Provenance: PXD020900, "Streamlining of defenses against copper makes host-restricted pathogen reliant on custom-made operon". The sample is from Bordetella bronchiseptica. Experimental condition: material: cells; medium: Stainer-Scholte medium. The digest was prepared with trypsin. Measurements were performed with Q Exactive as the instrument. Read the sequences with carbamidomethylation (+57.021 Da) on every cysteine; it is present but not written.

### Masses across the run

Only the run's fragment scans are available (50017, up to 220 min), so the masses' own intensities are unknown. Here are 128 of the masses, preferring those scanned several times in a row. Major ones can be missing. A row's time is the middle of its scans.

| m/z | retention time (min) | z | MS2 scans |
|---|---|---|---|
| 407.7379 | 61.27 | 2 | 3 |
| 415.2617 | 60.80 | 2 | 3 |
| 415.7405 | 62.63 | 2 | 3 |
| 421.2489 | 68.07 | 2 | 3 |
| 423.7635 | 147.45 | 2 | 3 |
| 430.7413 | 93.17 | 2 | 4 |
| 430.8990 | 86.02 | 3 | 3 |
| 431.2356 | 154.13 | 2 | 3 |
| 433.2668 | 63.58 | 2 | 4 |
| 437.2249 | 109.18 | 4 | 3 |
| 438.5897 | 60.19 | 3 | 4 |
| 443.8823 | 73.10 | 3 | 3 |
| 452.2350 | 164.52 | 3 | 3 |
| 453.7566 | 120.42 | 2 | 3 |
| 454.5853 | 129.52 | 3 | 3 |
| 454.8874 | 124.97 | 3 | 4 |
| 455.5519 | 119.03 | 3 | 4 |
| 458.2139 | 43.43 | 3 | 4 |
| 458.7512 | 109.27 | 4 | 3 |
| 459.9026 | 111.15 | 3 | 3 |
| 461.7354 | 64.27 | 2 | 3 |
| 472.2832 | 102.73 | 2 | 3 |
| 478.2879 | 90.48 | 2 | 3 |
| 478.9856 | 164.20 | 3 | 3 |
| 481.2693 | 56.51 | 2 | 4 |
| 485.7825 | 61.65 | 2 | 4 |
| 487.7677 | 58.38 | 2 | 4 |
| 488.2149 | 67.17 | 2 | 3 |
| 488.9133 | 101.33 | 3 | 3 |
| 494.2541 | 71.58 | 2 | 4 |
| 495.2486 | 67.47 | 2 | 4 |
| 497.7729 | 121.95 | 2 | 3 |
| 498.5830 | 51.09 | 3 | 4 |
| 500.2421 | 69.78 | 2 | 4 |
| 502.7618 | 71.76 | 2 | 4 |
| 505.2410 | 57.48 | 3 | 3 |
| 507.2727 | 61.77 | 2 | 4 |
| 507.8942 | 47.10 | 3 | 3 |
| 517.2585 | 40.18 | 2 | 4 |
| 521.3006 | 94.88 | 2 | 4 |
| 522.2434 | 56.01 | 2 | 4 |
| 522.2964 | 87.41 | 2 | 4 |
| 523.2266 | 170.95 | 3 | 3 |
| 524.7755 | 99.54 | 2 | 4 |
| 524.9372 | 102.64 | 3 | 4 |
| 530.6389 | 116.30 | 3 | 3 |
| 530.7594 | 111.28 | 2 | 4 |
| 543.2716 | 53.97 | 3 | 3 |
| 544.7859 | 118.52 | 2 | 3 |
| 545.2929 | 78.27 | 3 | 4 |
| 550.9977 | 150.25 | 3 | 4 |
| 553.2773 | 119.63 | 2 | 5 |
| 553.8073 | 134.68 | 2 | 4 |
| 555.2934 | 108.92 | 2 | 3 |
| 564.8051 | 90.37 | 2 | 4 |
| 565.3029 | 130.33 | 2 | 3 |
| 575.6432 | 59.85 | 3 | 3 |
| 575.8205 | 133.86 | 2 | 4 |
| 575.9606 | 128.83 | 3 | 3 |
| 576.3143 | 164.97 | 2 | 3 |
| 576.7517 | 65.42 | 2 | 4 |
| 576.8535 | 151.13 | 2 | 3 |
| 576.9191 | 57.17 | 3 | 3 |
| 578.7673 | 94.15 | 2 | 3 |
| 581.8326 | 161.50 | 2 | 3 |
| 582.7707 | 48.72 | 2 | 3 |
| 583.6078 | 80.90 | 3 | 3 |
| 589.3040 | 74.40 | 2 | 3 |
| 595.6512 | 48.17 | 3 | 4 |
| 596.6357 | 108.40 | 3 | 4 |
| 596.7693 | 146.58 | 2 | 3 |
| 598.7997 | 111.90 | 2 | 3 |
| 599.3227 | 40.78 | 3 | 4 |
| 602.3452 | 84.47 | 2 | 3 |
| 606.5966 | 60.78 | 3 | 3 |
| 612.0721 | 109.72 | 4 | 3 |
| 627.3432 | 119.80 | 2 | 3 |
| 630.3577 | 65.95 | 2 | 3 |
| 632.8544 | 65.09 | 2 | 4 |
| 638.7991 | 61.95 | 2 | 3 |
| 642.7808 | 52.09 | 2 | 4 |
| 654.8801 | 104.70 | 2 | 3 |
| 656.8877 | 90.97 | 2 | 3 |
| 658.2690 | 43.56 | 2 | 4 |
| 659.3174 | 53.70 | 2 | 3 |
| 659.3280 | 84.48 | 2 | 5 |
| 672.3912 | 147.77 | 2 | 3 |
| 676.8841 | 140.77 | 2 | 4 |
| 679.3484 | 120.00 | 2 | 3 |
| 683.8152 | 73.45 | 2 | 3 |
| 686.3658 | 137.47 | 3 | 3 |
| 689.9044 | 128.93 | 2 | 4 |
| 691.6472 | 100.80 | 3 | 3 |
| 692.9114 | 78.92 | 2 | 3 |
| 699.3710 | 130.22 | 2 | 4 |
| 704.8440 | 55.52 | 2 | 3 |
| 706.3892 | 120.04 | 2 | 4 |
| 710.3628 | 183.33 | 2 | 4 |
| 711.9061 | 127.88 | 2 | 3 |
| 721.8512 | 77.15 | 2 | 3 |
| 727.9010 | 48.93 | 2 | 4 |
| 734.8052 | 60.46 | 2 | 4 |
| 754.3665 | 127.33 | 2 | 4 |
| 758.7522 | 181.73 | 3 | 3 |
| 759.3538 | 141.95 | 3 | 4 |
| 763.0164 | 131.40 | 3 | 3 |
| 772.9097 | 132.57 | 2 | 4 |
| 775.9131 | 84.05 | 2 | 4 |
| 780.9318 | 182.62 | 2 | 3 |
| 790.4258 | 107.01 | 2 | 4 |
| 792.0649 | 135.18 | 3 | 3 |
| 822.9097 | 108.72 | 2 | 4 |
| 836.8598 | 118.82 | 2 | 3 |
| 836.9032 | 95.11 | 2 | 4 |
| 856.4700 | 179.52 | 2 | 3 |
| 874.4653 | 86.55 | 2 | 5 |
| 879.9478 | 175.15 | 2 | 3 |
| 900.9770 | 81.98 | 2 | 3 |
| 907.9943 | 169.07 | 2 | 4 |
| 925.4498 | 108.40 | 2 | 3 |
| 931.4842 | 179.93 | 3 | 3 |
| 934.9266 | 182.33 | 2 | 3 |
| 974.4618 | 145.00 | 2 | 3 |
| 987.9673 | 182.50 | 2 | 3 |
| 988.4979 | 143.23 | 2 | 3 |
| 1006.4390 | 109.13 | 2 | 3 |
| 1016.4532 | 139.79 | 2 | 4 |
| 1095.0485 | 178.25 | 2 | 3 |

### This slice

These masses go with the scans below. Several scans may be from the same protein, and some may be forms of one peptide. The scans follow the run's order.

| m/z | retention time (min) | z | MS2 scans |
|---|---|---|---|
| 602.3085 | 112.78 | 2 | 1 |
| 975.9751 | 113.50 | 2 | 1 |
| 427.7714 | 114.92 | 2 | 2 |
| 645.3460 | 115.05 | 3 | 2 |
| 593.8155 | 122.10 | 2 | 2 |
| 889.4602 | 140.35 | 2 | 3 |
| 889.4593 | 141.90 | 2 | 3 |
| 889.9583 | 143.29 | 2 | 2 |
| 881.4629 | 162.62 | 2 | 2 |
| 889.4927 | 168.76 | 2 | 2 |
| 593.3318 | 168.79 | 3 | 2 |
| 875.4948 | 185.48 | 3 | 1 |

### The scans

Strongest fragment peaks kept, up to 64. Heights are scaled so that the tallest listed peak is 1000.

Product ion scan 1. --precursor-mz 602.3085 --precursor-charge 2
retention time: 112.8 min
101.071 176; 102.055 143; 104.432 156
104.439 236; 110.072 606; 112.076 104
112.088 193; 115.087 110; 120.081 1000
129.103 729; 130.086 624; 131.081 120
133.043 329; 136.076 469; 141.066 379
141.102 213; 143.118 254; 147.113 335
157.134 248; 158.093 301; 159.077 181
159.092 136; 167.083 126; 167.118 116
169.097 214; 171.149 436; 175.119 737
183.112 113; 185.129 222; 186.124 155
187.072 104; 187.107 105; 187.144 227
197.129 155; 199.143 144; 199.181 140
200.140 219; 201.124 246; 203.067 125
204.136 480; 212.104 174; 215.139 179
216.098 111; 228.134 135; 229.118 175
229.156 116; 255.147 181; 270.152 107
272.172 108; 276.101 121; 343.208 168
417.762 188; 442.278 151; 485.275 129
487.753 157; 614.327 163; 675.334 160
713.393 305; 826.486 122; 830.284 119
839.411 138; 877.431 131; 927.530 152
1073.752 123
Rank 1: AGM[+15.9949]TLVEAAAPR with an M+1 precursor (0.90)
Matched peaks: a_2 101.07; Imm-E 102.06; Imm-R-NH3 112.09; y_1-NH3 158.09; y_1 175.12; b_3-CH4SO 212.10; y_2-NH3 255.15; y_2 272.17; b_3 276.10; y_3 343.21; y_5 485.28; y_6 614.33; y_7 713.39; y_8 826.49; y_9 927.53

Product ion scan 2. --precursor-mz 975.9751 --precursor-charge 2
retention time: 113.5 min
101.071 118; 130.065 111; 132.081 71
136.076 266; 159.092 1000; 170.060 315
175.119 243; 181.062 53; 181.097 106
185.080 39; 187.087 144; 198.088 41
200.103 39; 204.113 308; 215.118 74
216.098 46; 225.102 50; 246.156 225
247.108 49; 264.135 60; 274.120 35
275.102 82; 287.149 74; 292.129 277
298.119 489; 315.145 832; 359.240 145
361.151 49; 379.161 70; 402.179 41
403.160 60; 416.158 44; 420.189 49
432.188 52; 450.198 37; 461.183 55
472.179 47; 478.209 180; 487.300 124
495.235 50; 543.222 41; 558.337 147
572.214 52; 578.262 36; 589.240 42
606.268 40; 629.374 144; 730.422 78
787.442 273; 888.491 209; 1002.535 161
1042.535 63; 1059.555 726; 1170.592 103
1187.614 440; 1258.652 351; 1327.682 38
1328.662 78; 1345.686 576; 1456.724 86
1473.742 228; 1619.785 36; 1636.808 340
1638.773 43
Rank 1: WQYQSAQGNTGTAAQIAR (0.99)
Matched peaks: Imm-Q 101.07; Imm-Y 136.08; Imm-W 159.09; y_1 175.12; int(QS-H2O) 198.09; int(AQ) 200.10; int(QS) 216.10; y_2 246.16; int(QY-CO) 264.14; a_2 287.15; int(QY) 292.13; b_2-NH3 298.12; b_2 315.15; y_3 359.24; int(YQS-H2O) 361.15; int(YQS) 379.16; int(QYQ) 420.19; int(YQSA) 450.20; b_3-NH3 461.18; b_3 478.21; y_4 487.30; y_5 558.34; b_4-NH3 589.24; b_4 606.27; y_6 629.37; y_7 730.42; y_8 787.44; y_9 888.49; y_10 1002.54; y_11-NH3 1042.54; y_11 1059.56; y_12-NH3 1170.59; y_12 1187.61; y_13 1258.65; y_14-H2O 1327.68; y_14-NH3 1328.66; y_14 1345.69; y_15-NH3 1456.72; y_15 1473.74; y_16-NH3 1619.79; y_16 1636.81

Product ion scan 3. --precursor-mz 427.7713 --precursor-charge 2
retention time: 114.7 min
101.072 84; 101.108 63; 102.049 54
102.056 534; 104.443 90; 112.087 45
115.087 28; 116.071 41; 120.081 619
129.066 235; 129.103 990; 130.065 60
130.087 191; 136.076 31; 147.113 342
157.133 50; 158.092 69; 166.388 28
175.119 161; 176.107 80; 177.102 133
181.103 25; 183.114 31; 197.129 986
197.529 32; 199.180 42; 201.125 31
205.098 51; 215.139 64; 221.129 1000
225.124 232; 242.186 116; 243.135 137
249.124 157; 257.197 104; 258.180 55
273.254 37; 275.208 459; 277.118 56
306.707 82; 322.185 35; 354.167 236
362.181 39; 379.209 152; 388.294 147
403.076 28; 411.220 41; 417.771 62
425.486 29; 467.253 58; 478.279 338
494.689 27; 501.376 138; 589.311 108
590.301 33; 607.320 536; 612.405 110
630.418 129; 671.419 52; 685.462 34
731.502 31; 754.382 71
Rank 1: [-17.0265]-QIELIKK (0.99)
Matched peaks: Imm-Q 101.07; Imm-K 101.11; Imm-E 102.06; y_1-H2O 129.10; y_1-NH3 130.09; y_1 147.11; a_2 197.13; b_2 225.12; y_2-H2O 257.20; y_2-NH3 258.18; y_2 275.21; y_5-H2O^2 306.71; b_3 354.17; y_3 388.29; b_4 467.25; y_4 501.38; y_5-H2O 612.41; y_5 630.42

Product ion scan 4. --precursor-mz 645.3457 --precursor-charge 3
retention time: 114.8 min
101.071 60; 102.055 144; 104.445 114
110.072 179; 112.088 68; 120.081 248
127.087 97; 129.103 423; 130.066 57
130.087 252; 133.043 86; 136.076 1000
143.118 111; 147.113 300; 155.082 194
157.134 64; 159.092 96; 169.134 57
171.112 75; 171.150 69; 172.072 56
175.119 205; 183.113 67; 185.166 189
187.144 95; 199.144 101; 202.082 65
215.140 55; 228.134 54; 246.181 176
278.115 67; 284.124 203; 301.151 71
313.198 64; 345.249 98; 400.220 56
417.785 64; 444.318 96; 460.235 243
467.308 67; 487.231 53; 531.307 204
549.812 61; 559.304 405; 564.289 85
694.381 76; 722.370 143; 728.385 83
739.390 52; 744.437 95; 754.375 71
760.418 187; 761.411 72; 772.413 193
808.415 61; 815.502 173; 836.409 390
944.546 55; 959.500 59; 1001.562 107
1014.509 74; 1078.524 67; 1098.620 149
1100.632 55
Rank 1: RVGM[+15.9949]VYNPGEANSVVVVK (0.99)
Matched peaks: Imm-E 102.06; Imm-R-NH3 112.09; b_2-NH3^2 120.08; int(PG-CO) 127.09; y_1-H2O 129.10; y_1-NH3 130.09; Imm-Y 136.08; y_1 147.11; int(PG) 155.08; int(VV-CO) 171.15; int(VV) 199.14; int(NS) 202.08; y_2 246.18; int(YN) 278.12; int(PGE) 284.12; int(NSV) 301.15; b_3 313.20; y_3 345.25; int(NSVV) 400.22; y_4 444.32; b_4 460.24; b_9-NH3^2 487.23; a_5 531.31; y_11^2 549.81; b_5 559.30; b_6 722.37; b_7-CH4SO 772.41; a_7 808.42; y_8 815.50; b_7 836.41; y_9 944.55; y_10 1001.56; y_11 1098.62

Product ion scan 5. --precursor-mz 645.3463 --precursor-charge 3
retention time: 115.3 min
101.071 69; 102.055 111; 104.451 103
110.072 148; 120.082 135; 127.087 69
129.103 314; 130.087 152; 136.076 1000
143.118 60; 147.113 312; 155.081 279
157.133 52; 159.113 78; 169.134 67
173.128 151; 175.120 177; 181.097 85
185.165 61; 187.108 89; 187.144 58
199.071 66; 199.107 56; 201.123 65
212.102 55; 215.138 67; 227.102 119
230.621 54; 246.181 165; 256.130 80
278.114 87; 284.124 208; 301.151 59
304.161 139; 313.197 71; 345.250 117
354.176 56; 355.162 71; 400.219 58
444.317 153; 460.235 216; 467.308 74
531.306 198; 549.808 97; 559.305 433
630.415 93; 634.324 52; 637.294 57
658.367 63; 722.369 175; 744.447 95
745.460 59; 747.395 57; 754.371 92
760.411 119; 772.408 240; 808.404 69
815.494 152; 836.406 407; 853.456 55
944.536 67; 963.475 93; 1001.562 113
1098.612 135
The same precursor as scan 4. Recurring here: scan 4's y_2, y_3, y_4, y_8, y_9, y_10, y_11 and y_11^2.
Rank 1: RVGM[+15.9949]VYNPGEANSVVVVK (0.99)
Matched peaks: Imm-E 102.06; int(PG-CO) 127.09; y_1-H2O 129.10; y_1-NH3 130.09; Imm-Y 136.08; y_1 147.11; int(PG) 155.08; int(SV-CO) 159.11; y_3^2 173.13; int(SV) 187.11; int(NP) 212.10; b_4^2 230.62; y_2 246.18; int(YN) 278.11; int(PGE) 284.12; int(NSV) 301.15; b_3 313.20; y_3 345.25; int(PGEA) 355.16; int(NSVV) 400.22; y_4 444.32; b_4 460.24; a_5 531.31; y_11^2 549.81; b_5 559.31; y_6 630.42; b_6-CH4SO 658.37; b_6 722.37; y_7 744.45; b_7-CH4SO 772.41; y_8 815.49; b_7 836.41; y_9 944.54; y_10 1001.56; y_11 1098.61

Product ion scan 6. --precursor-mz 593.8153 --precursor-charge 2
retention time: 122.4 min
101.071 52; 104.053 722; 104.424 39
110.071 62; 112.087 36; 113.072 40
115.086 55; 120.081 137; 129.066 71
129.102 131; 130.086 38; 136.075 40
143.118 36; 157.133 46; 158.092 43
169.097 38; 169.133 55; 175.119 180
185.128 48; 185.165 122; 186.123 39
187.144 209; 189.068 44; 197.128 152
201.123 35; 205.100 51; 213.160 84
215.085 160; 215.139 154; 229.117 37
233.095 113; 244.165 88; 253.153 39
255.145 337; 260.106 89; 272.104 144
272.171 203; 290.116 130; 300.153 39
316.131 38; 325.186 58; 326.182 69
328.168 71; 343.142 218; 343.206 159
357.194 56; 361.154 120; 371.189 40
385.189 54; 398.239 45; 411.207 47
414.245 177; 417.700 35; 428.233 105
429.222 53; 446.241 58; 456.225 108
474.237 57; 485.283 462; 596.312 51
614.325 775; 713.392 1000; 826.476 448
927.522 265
Rank 1: AGMTLVEAAAPR (0.99)
Matched peaks: a_2 101.07; Imm-M 104.05; Imm-R-NH3 112.09; b_2 129.07; y_1-NH3 158.09; int(AP) 169.10; y_1 175.12; int(LV-CO) 185.17; int(TL-CO) 187.14; int(GM) 189.07; int(TL-H2O) 197.13; int(VE-CO) 201.12; int(MT-CO) 205.10; int(LV) 213.16; int(MT-H2O) 215.09; int(TL) 215.14; int(VE) 229.12; int(MT) 233.10; y_2-NH3 255.15; b_3 260.11; int(GMT-H2O) 272.10; y_2 272.17; int(GMT) 290.12; int(VEA) 300.15; y_3-NH3 326.18; b_4-H2O 343.14; y_3 343.21; b_4 361.15; int(VEAA) 371.19; y_4 414.25; a_5 446.24; b_5-H2O 456.23; b_5 474.24; y_5 485.28; y_6-H2O 596.31; y_6 614.33; y_7 713.39; y_8 826.48; y_9 927.52

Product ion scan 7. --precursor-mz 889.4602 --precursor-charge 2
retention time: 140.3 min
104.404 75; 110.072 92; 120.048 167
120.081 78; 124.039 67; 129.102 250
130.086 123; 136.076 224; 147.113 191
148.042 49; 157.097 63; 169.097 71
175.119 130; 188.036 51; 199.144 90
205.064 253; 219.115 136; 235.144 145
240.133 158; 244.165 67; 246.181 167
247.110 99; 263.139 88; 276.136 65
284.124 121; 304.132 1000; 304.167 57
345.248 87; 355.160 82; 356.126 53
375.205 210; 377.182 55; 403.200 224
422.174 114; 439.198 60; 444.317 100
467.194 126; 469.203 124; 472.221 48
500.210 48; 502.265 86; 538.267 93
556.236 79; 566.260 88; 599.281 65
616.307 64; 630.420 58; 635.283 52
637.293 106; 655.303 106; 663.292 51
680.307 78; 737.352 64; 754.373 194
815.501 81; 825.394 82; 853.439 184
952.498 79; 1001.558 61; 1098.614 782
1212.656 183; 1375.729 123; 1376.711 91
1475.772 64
Compared with scan 4, the neutral mass is about 156.11 Da lighter. Shared peaks include that scan's y_1, y_2, y_3, y_4, y_8, y_10 and y_11. Shifted by that mass: scan 4's b_4 to 304.13 (b_3 here), b_5 to 403.20 (b_4 here), b_6 to 566.26 (b_5 here), b_7 to 680.31 (b_6 here).
Rank 1: VGM[+15.9949]VYNPGEANSVVVVK (0.99)
Matched peaks: a_2 129.10; y_1-NH3 130.09; Imm-Y 136.08; y_1 147.11; b_2 157.10; int(VV) 199.14; int(GM[+15.9949]) 205.06; int(M[+15.9949]V-CO) 219.12; int(VY-CO) 235.14; b_3-CH4SO 240.13; y_2 246.18; int(M[+15.9949]V) 247.11; int(VY) 263.14; a_3 276.14; int(PGE) 284.12; b_3 304.13; y_3 345.25; int(PGEA) 355.16; a_4 375.21; int(VYN) 377.18; b_4 403.20; y_4 444.32; int(GM[+15.9949]VY) 467.19; int(PGEAN) 469.20; b_5-CH4SO 502.27; a_5 538.27; int(PGEANS) 556.24; b_5 566.26; b_6-CH4SO 616.31; y_6 630.42; b_6 680.31; y_8 815.50; y_10 1001.56; y_11 1098.61; y_12 1212.66; y_13 1375.73

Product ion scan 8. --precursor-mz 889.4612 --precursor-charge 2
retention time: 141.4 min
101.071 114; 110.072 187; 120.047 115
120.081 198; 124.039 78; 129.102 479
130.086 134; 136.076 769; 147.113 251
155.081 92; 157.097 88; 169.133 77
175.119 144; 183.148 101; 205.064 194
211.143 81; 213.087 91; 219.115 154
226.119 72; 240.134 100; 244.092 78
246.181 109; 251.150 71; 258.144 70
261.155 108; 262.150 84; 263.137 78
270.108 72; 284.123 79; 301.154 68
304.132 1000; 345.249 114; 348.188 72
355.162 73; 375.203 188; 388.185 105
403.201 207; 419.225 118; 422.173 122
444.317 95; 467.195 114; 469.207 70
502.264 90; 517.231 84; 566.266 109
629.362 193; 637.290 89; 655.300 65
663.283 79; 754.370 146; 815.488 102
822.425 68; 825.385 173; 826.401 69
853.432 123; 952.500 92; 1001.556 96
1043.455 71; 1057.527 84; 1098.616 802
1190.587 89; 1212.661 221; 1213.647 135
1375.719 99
The same precursor as scan 7. Recurring here: that scan's y_2, y_3, y_4, y_8, y_10, y_11, y_12 and y_13.
Rank 1: VGM[+15.9949]VYNPGEANSVVVVK (0.99)
Matched peaks: a_2 129.10; y_1-NH3 130.09; Imm-Y 136.08; y_1 147.11; int(PG) 155.08; b_2 157.10; int(GM[+15.9949]) 205.06; b_3-CH4SO 240.13; y_2 246.18; int(VY) 263.14; int(PGE) 284.12; b_3 304.13; y_3 345.25; int(PGEA) 355.16; a_4 375.20; b_4 403.20; y_4 444.32; int(GM[+15.9949]VY) 467.20; int(PGEAN) 469.21; b_5-CH4SO 502.26; b_5 566.27; b_6-NH3 663.28; y_8 815.49; y_10 1001.56; y_11 1098.62; y_12 1212.66; y_13 1375.72

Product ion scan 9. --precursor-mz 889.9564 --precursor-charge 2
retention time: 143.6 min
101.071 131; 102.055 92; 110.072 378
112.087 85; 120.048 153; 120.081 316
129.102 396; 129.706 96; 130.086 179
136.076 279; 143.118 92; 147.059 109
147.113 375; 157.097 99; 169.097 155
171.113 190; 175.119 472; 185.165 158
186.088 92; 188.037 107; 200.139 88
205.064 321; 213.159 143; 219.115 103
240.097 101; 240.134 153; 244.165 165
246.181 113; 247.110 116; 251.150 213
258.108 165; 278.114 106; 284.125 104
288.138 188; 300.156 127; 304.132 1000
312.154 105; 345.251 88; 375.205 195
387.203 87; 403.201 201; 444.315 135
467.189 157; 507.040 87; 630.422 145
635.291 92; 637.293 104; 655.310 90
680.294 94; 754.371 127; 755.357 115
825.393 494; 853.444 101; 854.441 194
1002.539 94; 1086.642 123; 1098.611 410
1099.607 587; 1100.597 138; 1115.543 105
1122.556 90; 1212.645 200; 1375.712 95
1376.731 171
Rank 1: VGM[+15.9949]VYNPGEANSVVVVK with an M+1 precursor (0.85)
Matched peaks: Imm-E 102.06; a_2 129.10; y_1-NH3 130.09; Imm-Y 136.08; y_1 147.11; b_2 157.10; int(GEA-H2O) 240.10; b_3-CH4SO 240.13; y_2 246.18; int(GEA) 258.11; int(PGE) 284.13; b_3 304.13; y_3 345.25; a_4 375.21; b_4 403.20; y_4 444.32; y_6 630.42; b_6 680.29; y_11 1098.61; y_11+i 1099.61; y_12 1212.65; y_13 1375.71

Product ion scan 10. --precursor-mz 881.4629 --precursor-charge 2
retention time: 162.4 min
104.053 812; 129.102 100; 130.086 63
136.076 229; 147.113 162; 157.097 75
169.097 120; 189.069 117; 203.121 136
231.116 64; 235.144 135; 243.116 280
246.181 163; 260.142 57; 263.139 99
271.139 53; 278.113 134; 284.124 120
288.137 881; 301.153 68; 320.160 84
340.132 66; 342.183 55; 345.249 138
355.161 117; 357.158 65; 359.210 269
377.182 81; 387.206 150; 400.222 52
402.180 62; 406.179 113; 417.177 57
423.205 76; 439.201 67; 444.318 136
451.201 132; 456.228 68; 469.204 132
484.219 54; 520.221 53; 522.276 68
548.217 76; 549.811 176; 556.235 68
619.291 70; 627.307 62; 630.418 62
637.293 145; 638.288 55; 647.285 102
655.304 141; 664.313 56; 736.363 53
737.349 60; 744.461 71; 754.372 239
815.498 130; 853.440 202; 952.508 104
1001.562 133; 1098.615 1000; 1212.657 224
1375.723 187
Relative to scan 7, this peptide measures about 15.99 Da lighter. Recurring here: that scan's y_3, y_4, y_6, y_8, y_10, y_11, y_12 and y_13. Moved by the same mass: that scan's b_3 to 288.14, b_4 to 387.21, b_6 to 664.31.
Rank 1: VGMVYNPGEANSVVVVK (0.99)
Matched peaks: Imm-M 104.05; a_2 129.10; y_1-NH3 130.09; Imm-Y 136.08; y_1 147.11; b_2 157.10; int(GM) 189.07; int(MV-CO) 203.12; int(MV) 231.12; int(VY-CO) 235.14; y_2 246.18; a_3 260.14; int(VY) 263.14; int(YN) 278.11; int(PGE) 284.12; b_3 288.14; int(NSV) 301.15; y_3 345.25; int(PGEA) 355.16; a_4 359.21; int(VYN) 377.18; b_4 387.21; int(NSVV) 400.22; y_4 444.32; int(GMVY) 451.20; int(PGEAN) 469.20; y_11^2 549.81; int(PGEANS) 556.24; y_6 630.42; b_6-NH3 647.29; b_6 664.31; y_7 744.46; y_8 815.50; y_10 1001.56; y_11 1098.62; y_12 1212.66; y_13 1375.72

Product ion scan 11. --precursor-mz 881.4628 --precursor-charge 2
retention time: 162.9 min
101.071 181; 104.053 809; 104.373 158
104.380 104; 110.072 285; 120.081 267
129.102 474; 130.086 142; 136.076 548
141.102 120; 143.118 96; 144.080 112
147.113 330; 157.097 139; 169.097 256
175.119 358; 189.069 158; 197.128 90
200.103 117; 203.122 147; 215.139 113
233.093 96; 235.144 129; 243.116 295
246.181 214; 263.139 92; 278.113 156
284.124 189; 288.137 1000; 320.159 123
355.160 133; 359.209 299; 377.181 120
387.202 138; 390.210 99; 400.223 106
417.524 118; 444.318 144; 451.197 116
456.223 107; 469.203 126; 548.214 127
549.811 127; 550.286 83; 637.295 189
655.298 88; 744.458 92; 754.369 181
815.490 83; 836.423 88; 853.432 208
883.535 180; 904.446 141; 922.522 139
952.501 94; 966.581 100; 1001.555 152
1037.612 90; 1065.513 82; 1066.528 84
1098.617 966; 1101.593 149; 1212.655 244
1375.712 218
The same precursor as scan 10. Shared peaks include scan 10's y_4, y_7, y_8, y_10, y_11, y_11^2, y_12 and y_13.
Rank 1: VGMVYNPGEANSVVVVK (0.99)
Matched peaks: Imm-M 104.05; a_2 129.10; y_1-NH3 130.09; Imm-Y 136.08; y_1 147.11; b_2 157.10; int(GM) 189.07; int(VY-CO) 235.14; y_2 246.18; int(VY) 263.14; int(YN) 278.11; int(PGE) 284.12; b_3 288.14; int(PGEA) 355.16; a_4 359.21; int(VYN) 377.18; b_4 387.20; y_4 444.32; int(GMVY) 451.20; int(PGEAN) 469.20; y_11^2 549.81; y_7 744.46; y_8 815.49; y_10 1001.56; y_11 1098.62; y_12 1212.66; y_13 1375.71

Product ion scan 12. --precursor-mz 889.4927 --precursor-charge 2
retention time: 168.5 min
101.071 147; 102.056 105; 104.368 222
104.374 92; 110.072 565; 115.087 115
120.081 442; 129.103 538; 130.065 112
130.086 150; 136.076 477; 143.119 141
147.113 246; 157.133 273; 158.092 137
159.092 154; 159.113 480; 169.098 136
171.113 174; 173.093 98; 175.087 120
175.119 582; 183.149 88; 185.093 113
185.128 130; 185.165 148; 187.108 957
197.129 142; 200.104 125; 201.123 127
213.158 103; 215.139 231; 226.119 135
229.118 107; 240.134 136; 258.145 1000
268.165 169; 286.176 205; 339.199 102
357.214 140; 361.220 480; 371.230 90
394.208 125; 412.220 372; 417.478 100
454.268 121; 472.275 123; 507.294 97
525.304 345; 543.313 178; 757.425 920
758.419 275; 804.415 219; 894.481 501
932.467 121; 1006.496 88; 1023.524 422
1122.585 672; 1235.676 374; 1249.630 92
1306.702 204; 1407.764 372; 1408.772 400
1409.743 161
Rank 1: SVAITAIVEHPALDSVR (0.99)
Matched peaks: Imm-E 102.06; Imm-H 110.07; int(VA-CO) 143.12; int(AI-CO) 157.13; y_1-NH3 158.09; a_2 159.11; b_2-H2O 169.10; int(VA) 171.11; int(TA) 173.09; y_1 175.12; int(AI) 185.13; int(IV-CO) 185.17; b_2 187.11; int(IT-H2O) 197.13; int(VE-CO) 201.12; int(IV) 213.16; int(IT) 215.14; int(VE) 229.12; b_3-H2O 240.13; b_3 258.15; int(AIT-H2O) 268.17; int(AIT) 286.18; int(AITA) 357.21; y_3 361.22; b_4 371.23; b_5-H2O 454.27; b_5 472.28; b_6-H2O 525.30; b_6 543.31; y_7 757.43; y_8 894.48; y_9-NH3 1006.50; y_9 1023.52; y_10 1122.59; y_11 1235.68; y_12 1306.70; y_13 1407.76; y_13+i 1408.77

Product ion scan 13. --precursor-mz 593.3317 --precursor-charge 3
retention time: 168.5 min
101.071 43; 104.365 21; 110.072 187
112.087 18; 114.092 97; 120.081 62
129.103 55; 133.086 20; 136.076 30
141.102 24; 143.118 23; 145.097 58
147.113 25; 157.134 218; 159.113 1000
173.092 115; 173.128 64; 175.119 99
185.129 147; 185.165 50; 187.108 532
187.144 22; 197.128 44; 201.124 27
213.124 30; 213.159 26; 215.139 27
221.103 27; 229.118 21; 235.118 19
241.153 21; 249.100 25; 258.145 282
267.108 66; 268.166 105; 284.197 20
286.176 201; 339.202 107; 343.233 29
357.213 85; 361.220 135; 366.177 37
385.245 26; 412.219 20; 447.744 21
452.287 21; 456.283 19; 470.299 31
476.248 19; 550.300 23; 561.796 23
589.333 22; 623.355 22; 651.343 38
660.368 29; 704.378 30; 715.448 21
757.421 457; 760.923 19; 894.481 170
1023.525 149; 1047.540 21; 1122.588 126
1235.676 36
The same neutral mass as scan 12, at another charge and at about the same time. Recurring here: scan 12's b_3, y_1, y_3, y_7, y_8, y_9, y_10 and y_11.
Rank 1: SVAITAIVEHPALDSVR (0.99)
Matched peaks: Imm-H 110.07; Imm-R-NH3 112.09; int(TA-CO) 145.10; int(AI-CO) 157.13; a_2 159.11; int(TA) 173.09; y_1 175.12; int(AI) 185.13; int(IV-CO) 185.17; b_2 187.11; int(IT-CO) 187.14; int(IT-H2O) 197.13; int(VE-CO) 201.12; int(IV) 213.16; int(IT) 215.14; int(VE) 229.12; int(HP) 235.12; int(EH-H2O) 249.10; b_3 258.15; int(EH) 267.11; int(AIT-H2O) 268.17; int(VAI) 284.20; int(AIT) 286.18; int(AITA) 357.21; y_3 361.22; int(VEH) 366.18; int(VAIT) 385.25; y_8^2 447.74; y_4 476.25; y_10^2 561.80; y_5 589.33; y_6 660.37; y_13^2 704.38; y_7 757.42; y_14^2 760.92; y_8 894.48; y_9 1023.53; y_10 1122.59; y_11 1235.68

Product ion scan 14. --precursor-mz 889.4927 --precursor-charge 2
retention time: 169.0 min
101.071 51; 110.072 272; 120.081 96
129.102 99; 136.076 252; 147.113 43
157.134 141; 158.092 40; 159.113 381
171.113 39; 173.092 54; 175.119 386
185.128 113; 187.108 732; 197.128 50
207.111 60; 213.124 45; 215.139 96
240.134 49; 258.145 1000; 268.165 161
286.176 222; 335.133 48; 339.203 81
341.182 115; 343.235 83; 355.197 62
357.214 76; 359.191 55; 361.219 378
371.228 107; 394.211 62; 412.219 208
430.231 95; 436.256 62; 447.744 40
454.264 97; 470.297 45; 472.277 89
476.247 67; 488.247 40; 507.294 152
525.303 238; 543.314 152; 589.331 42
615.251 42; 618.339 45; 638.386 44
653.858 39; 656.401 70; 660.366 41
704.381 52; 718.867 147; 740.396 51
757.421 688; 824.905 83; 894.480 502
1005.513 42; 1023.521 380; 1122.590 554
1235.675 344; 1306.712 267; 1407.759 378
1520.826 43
The same precursor as scan 12. Recurring here: that scan's y_3, y_7, y_8, y_9, y_10, y_11, y_12 and y_13.
Rank 1: SVAITAIVEHPALDSVR (0.99)
Matched peaks: Imm-H 110.07; int(AI-CO) 157.13; y_1-NH3 158.09; a_2 159.11; int(VA) 171.11; int(TA) 173.09; y_1 175.12; int(AI) 185.13; b_2 187.11; int(IT-H2O) 197.13; int(IT) 215.14; b_3-H2O 240.13; b_3 258.15; int(AIT-H2O) 268.17; int(AIT) 286.18; a_4 343.24; int(AITA) 357.21; y_3 361.22; b_4 371.23; y_8^2 447.74; b_5-H2O 454.26; b_5 472.28; y_4 476.25; b_6-H2O 525.30; b_6 543.31; y_5 589.33; y_11^2 618.34; b_7-H2O 638.39; y_12^2 653.86; b_7 656.40; y_6 660.37; y_13^2 704.38; y_7-NH3 740.40; y_7 757.42; y_8 894.48; y_9-H2O 1005.51; y_9 1023.52; y_10 1122.59; y_11 1235.68; y_12 1306.71; y_13 1407.76

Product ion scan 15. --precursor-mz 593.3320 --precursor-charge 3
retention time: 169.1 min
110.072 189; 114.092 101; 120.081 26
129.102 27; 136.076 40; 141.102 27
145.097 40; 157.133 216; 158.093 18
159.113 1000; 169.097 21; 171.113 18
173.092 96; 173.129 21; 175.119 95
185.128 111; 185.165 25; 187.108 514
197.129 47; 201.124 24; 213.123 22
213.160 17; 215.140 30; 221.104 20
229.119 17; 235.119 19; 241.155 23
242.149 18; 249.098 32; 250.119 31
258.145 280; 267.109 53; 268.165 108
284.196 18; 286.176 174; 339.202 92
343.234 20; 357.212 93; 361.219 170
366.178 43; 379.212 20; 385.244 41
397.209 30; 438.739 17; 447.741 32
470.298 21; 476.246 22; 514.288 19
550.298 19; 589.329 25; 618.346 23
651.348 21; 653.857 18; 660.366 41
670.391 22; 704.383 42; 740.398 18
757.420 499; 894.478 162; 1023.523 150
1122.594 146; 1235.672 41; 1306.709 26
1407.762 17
Same precursor as scan 13. Recurring here: scan 13's y_6, y_7, y_8, y_8^2, y_9, y_10, y_11 and y_13^2.
Rank 1: SVAITAIVEHPALDSVR (0.99)
Matched peaks: Imm-H 110.07; int(TA-CO) 145.10; int(AI-CO) 157.13; y_1-NH3 158.09; a_2 159.11; b_2-H2O 169.10; int(VA) 171.11; int(TA) 173.09; y_1 175.12; int(AI) 185.13; int(IV-CO) 185.17; b_2 187.11; int(IT-H2O) 197.13; int(VE-CO) 201.12; int(IV) 213.16; int(IT) 215.14; int(VE) 229.12; int(HP) 235.12; int(EH-H2O) 249.10; b_3 258.15; int(EH) 267.11; int(AIT-H2O) 268.17; int(VAI) 284.20; int(AIT) 286.18; int(AITA) 357.21; y_3 361.22; int(VEH) 366.18; y_7^2 379.21; int(VAIT) 385.24; int(PALD) 397.21; y_8-H2O^2 438.74; y_8^2 447.74; y_4 476.25; y_5 589.33; y_11^2 618.35; y_12^2 653.86; y_6 660.37; y_13^2 704.38; y_7-NH3 740.40; y_7 757.42; y_8 894.48; y_9 1023.52; y_10 1122.59; y_11 1235.67; y_12 1306.71; y_13 1407.76

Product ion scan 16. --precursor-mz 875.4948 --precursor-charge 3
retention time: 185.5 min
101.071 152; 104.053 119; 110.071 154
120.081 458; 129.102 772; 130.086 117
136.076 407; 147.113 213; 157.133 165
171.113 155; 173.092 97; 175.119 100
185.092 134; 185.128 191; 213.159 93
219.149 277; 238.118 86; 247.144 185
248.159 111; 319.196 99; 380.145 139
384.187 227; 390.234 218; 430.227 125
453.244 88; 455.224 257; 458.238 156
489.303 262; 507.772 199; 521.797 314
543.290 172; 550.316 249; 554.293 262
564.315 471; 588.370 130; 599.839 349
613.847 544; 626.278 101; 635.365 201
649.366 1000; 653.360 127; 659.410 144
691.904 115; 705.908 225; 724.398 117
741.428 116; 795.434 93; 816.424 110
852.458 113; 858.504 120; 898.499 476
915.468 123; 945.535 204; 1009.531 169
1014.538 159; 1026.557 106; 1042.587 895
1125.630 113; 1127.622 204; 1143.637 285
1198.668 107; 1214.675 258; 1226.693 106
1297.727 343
Rank 1: KFVGDRPDVIVAIATPSAQAVVAATK (0.99)
Matched peaks: Imm-Q 101.07; Imm-F 120.08; y_1-H2O 129.10; y_1-NH3 130.09; y_1 147.11; int(AI-CO) 157.13; int(VA) 171.11; int(AT) 173.09; int(PS) 185.09; int(AI) 185.13; int(VI) 213.16; int(FV-CO) 219.15; int(FV) 247.14; y_2 248.16; y_3 319.20; int(PSAQ) 384.19; y_4 390.23; int(PSAQA) 455.22; b_8^2 458.24; y_5 489.30; b_9^2 507.77; y_11^2 521.80; int(PSAQAV) 554.29; b_10^2 564.32; y_6 588.37; b_11^2 613.85; b_12^2 649.37; y_7 659.41; b_13^2 705.91; b_14^2 741.43; y_9 858.50; b_8 915.47; y_10 945.54; b_9 1014.54; y_11 1042.59; y_23^2 1125.63; b_10 1127.62; y_12 1143.64; y_13 1214.68; b_11 1226.69; b_12 1297.73

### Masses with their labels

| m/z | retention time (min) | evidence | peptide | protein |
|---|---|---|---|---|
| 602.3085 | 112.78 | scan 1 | AGM[+15.9949]TLVEAAAPR with an M+1 precursor | Oligopeptide ABC transporter, oligopeptide-binding protein (A0ABR4RC59) |
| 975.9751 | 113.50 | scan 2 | WQYQSAQGNTGTAAQIAR | Oligopeptide ABC transporter, oligopeptide-binding protein (A0ABR4RC59) |
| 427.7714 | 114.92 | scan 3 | [-17.0265]-QIELIKK | Oligopeptide ABC transporter, oligopeptide-binding protein (A0ABR4RC59) |
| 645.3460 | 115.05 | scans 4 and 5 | RVGM[+15.9949]VYNPGEANSVVVVK | Oligopeptide ABC transporter, oligopeptide-binding protein (A0ABR4RC59) |
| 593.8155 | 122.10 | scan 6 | AGMTLVEAAAPR | Oligopeptide ABC transporter, oligopeptide-binding protein (A0ABR4RC59) |
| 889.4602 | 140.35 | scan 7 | VGM[+15.9949]VYNPGEANSVVVVK | Oligopeptide ABC transporter, oligopeptide-binding protein (A0ABR4RC59) |
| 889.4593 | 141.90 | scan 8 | VGM[+15.9949]VYNPGEANSVVVVK | Oligopeptide ABC transporter, oligopeptide-binding protein (A0ABR4RC59) |
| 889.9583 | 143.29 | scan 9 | VGM[+15.9949]VYNPGEANSVVVVK with an M+1 precursor | Oligopeptide ABC transporter, oligopeptide-binding protein (A0ABR4RC59) |
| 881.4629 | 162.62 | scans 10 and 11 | VGMVYNPGEANSVVVVK | Oligopeptide ABC transporter, oligopeptide-binding protein (A0ABR4RC59) |
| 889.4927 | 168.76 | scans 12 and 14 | SVAITAIVEHPALDSVR | Oligopeptide ABC transporter, oligopeptide-binding protein (A0ABR4RC59) |
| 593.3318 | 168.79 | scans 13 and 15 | SVAITAIVEHPALDSVR | Oligopeptide ABC transporter, oligopeptide-binding protein (A0ABR4RC59) |
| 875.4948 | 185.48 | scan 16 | KFVGDRPDVIVAIATPSAQAVVAATK | Oligopeptide ABC transporter, oligopeptide-binding protein (A0ABR4RC59) |

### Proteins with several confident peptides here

- Scans 1, 2, 3, 4, 5, 6, 7, 8, 9, 10, 11, 12, 13, 14, 15 and 16: 7 peptides of Oligopeptide ABC transporter, oligopeptide-binding protein (L490_3203, A0ABR4RC59). These scans cover residues 31-47, 67-110, 150-156, 163-180 and 189-200 of its 324 residues.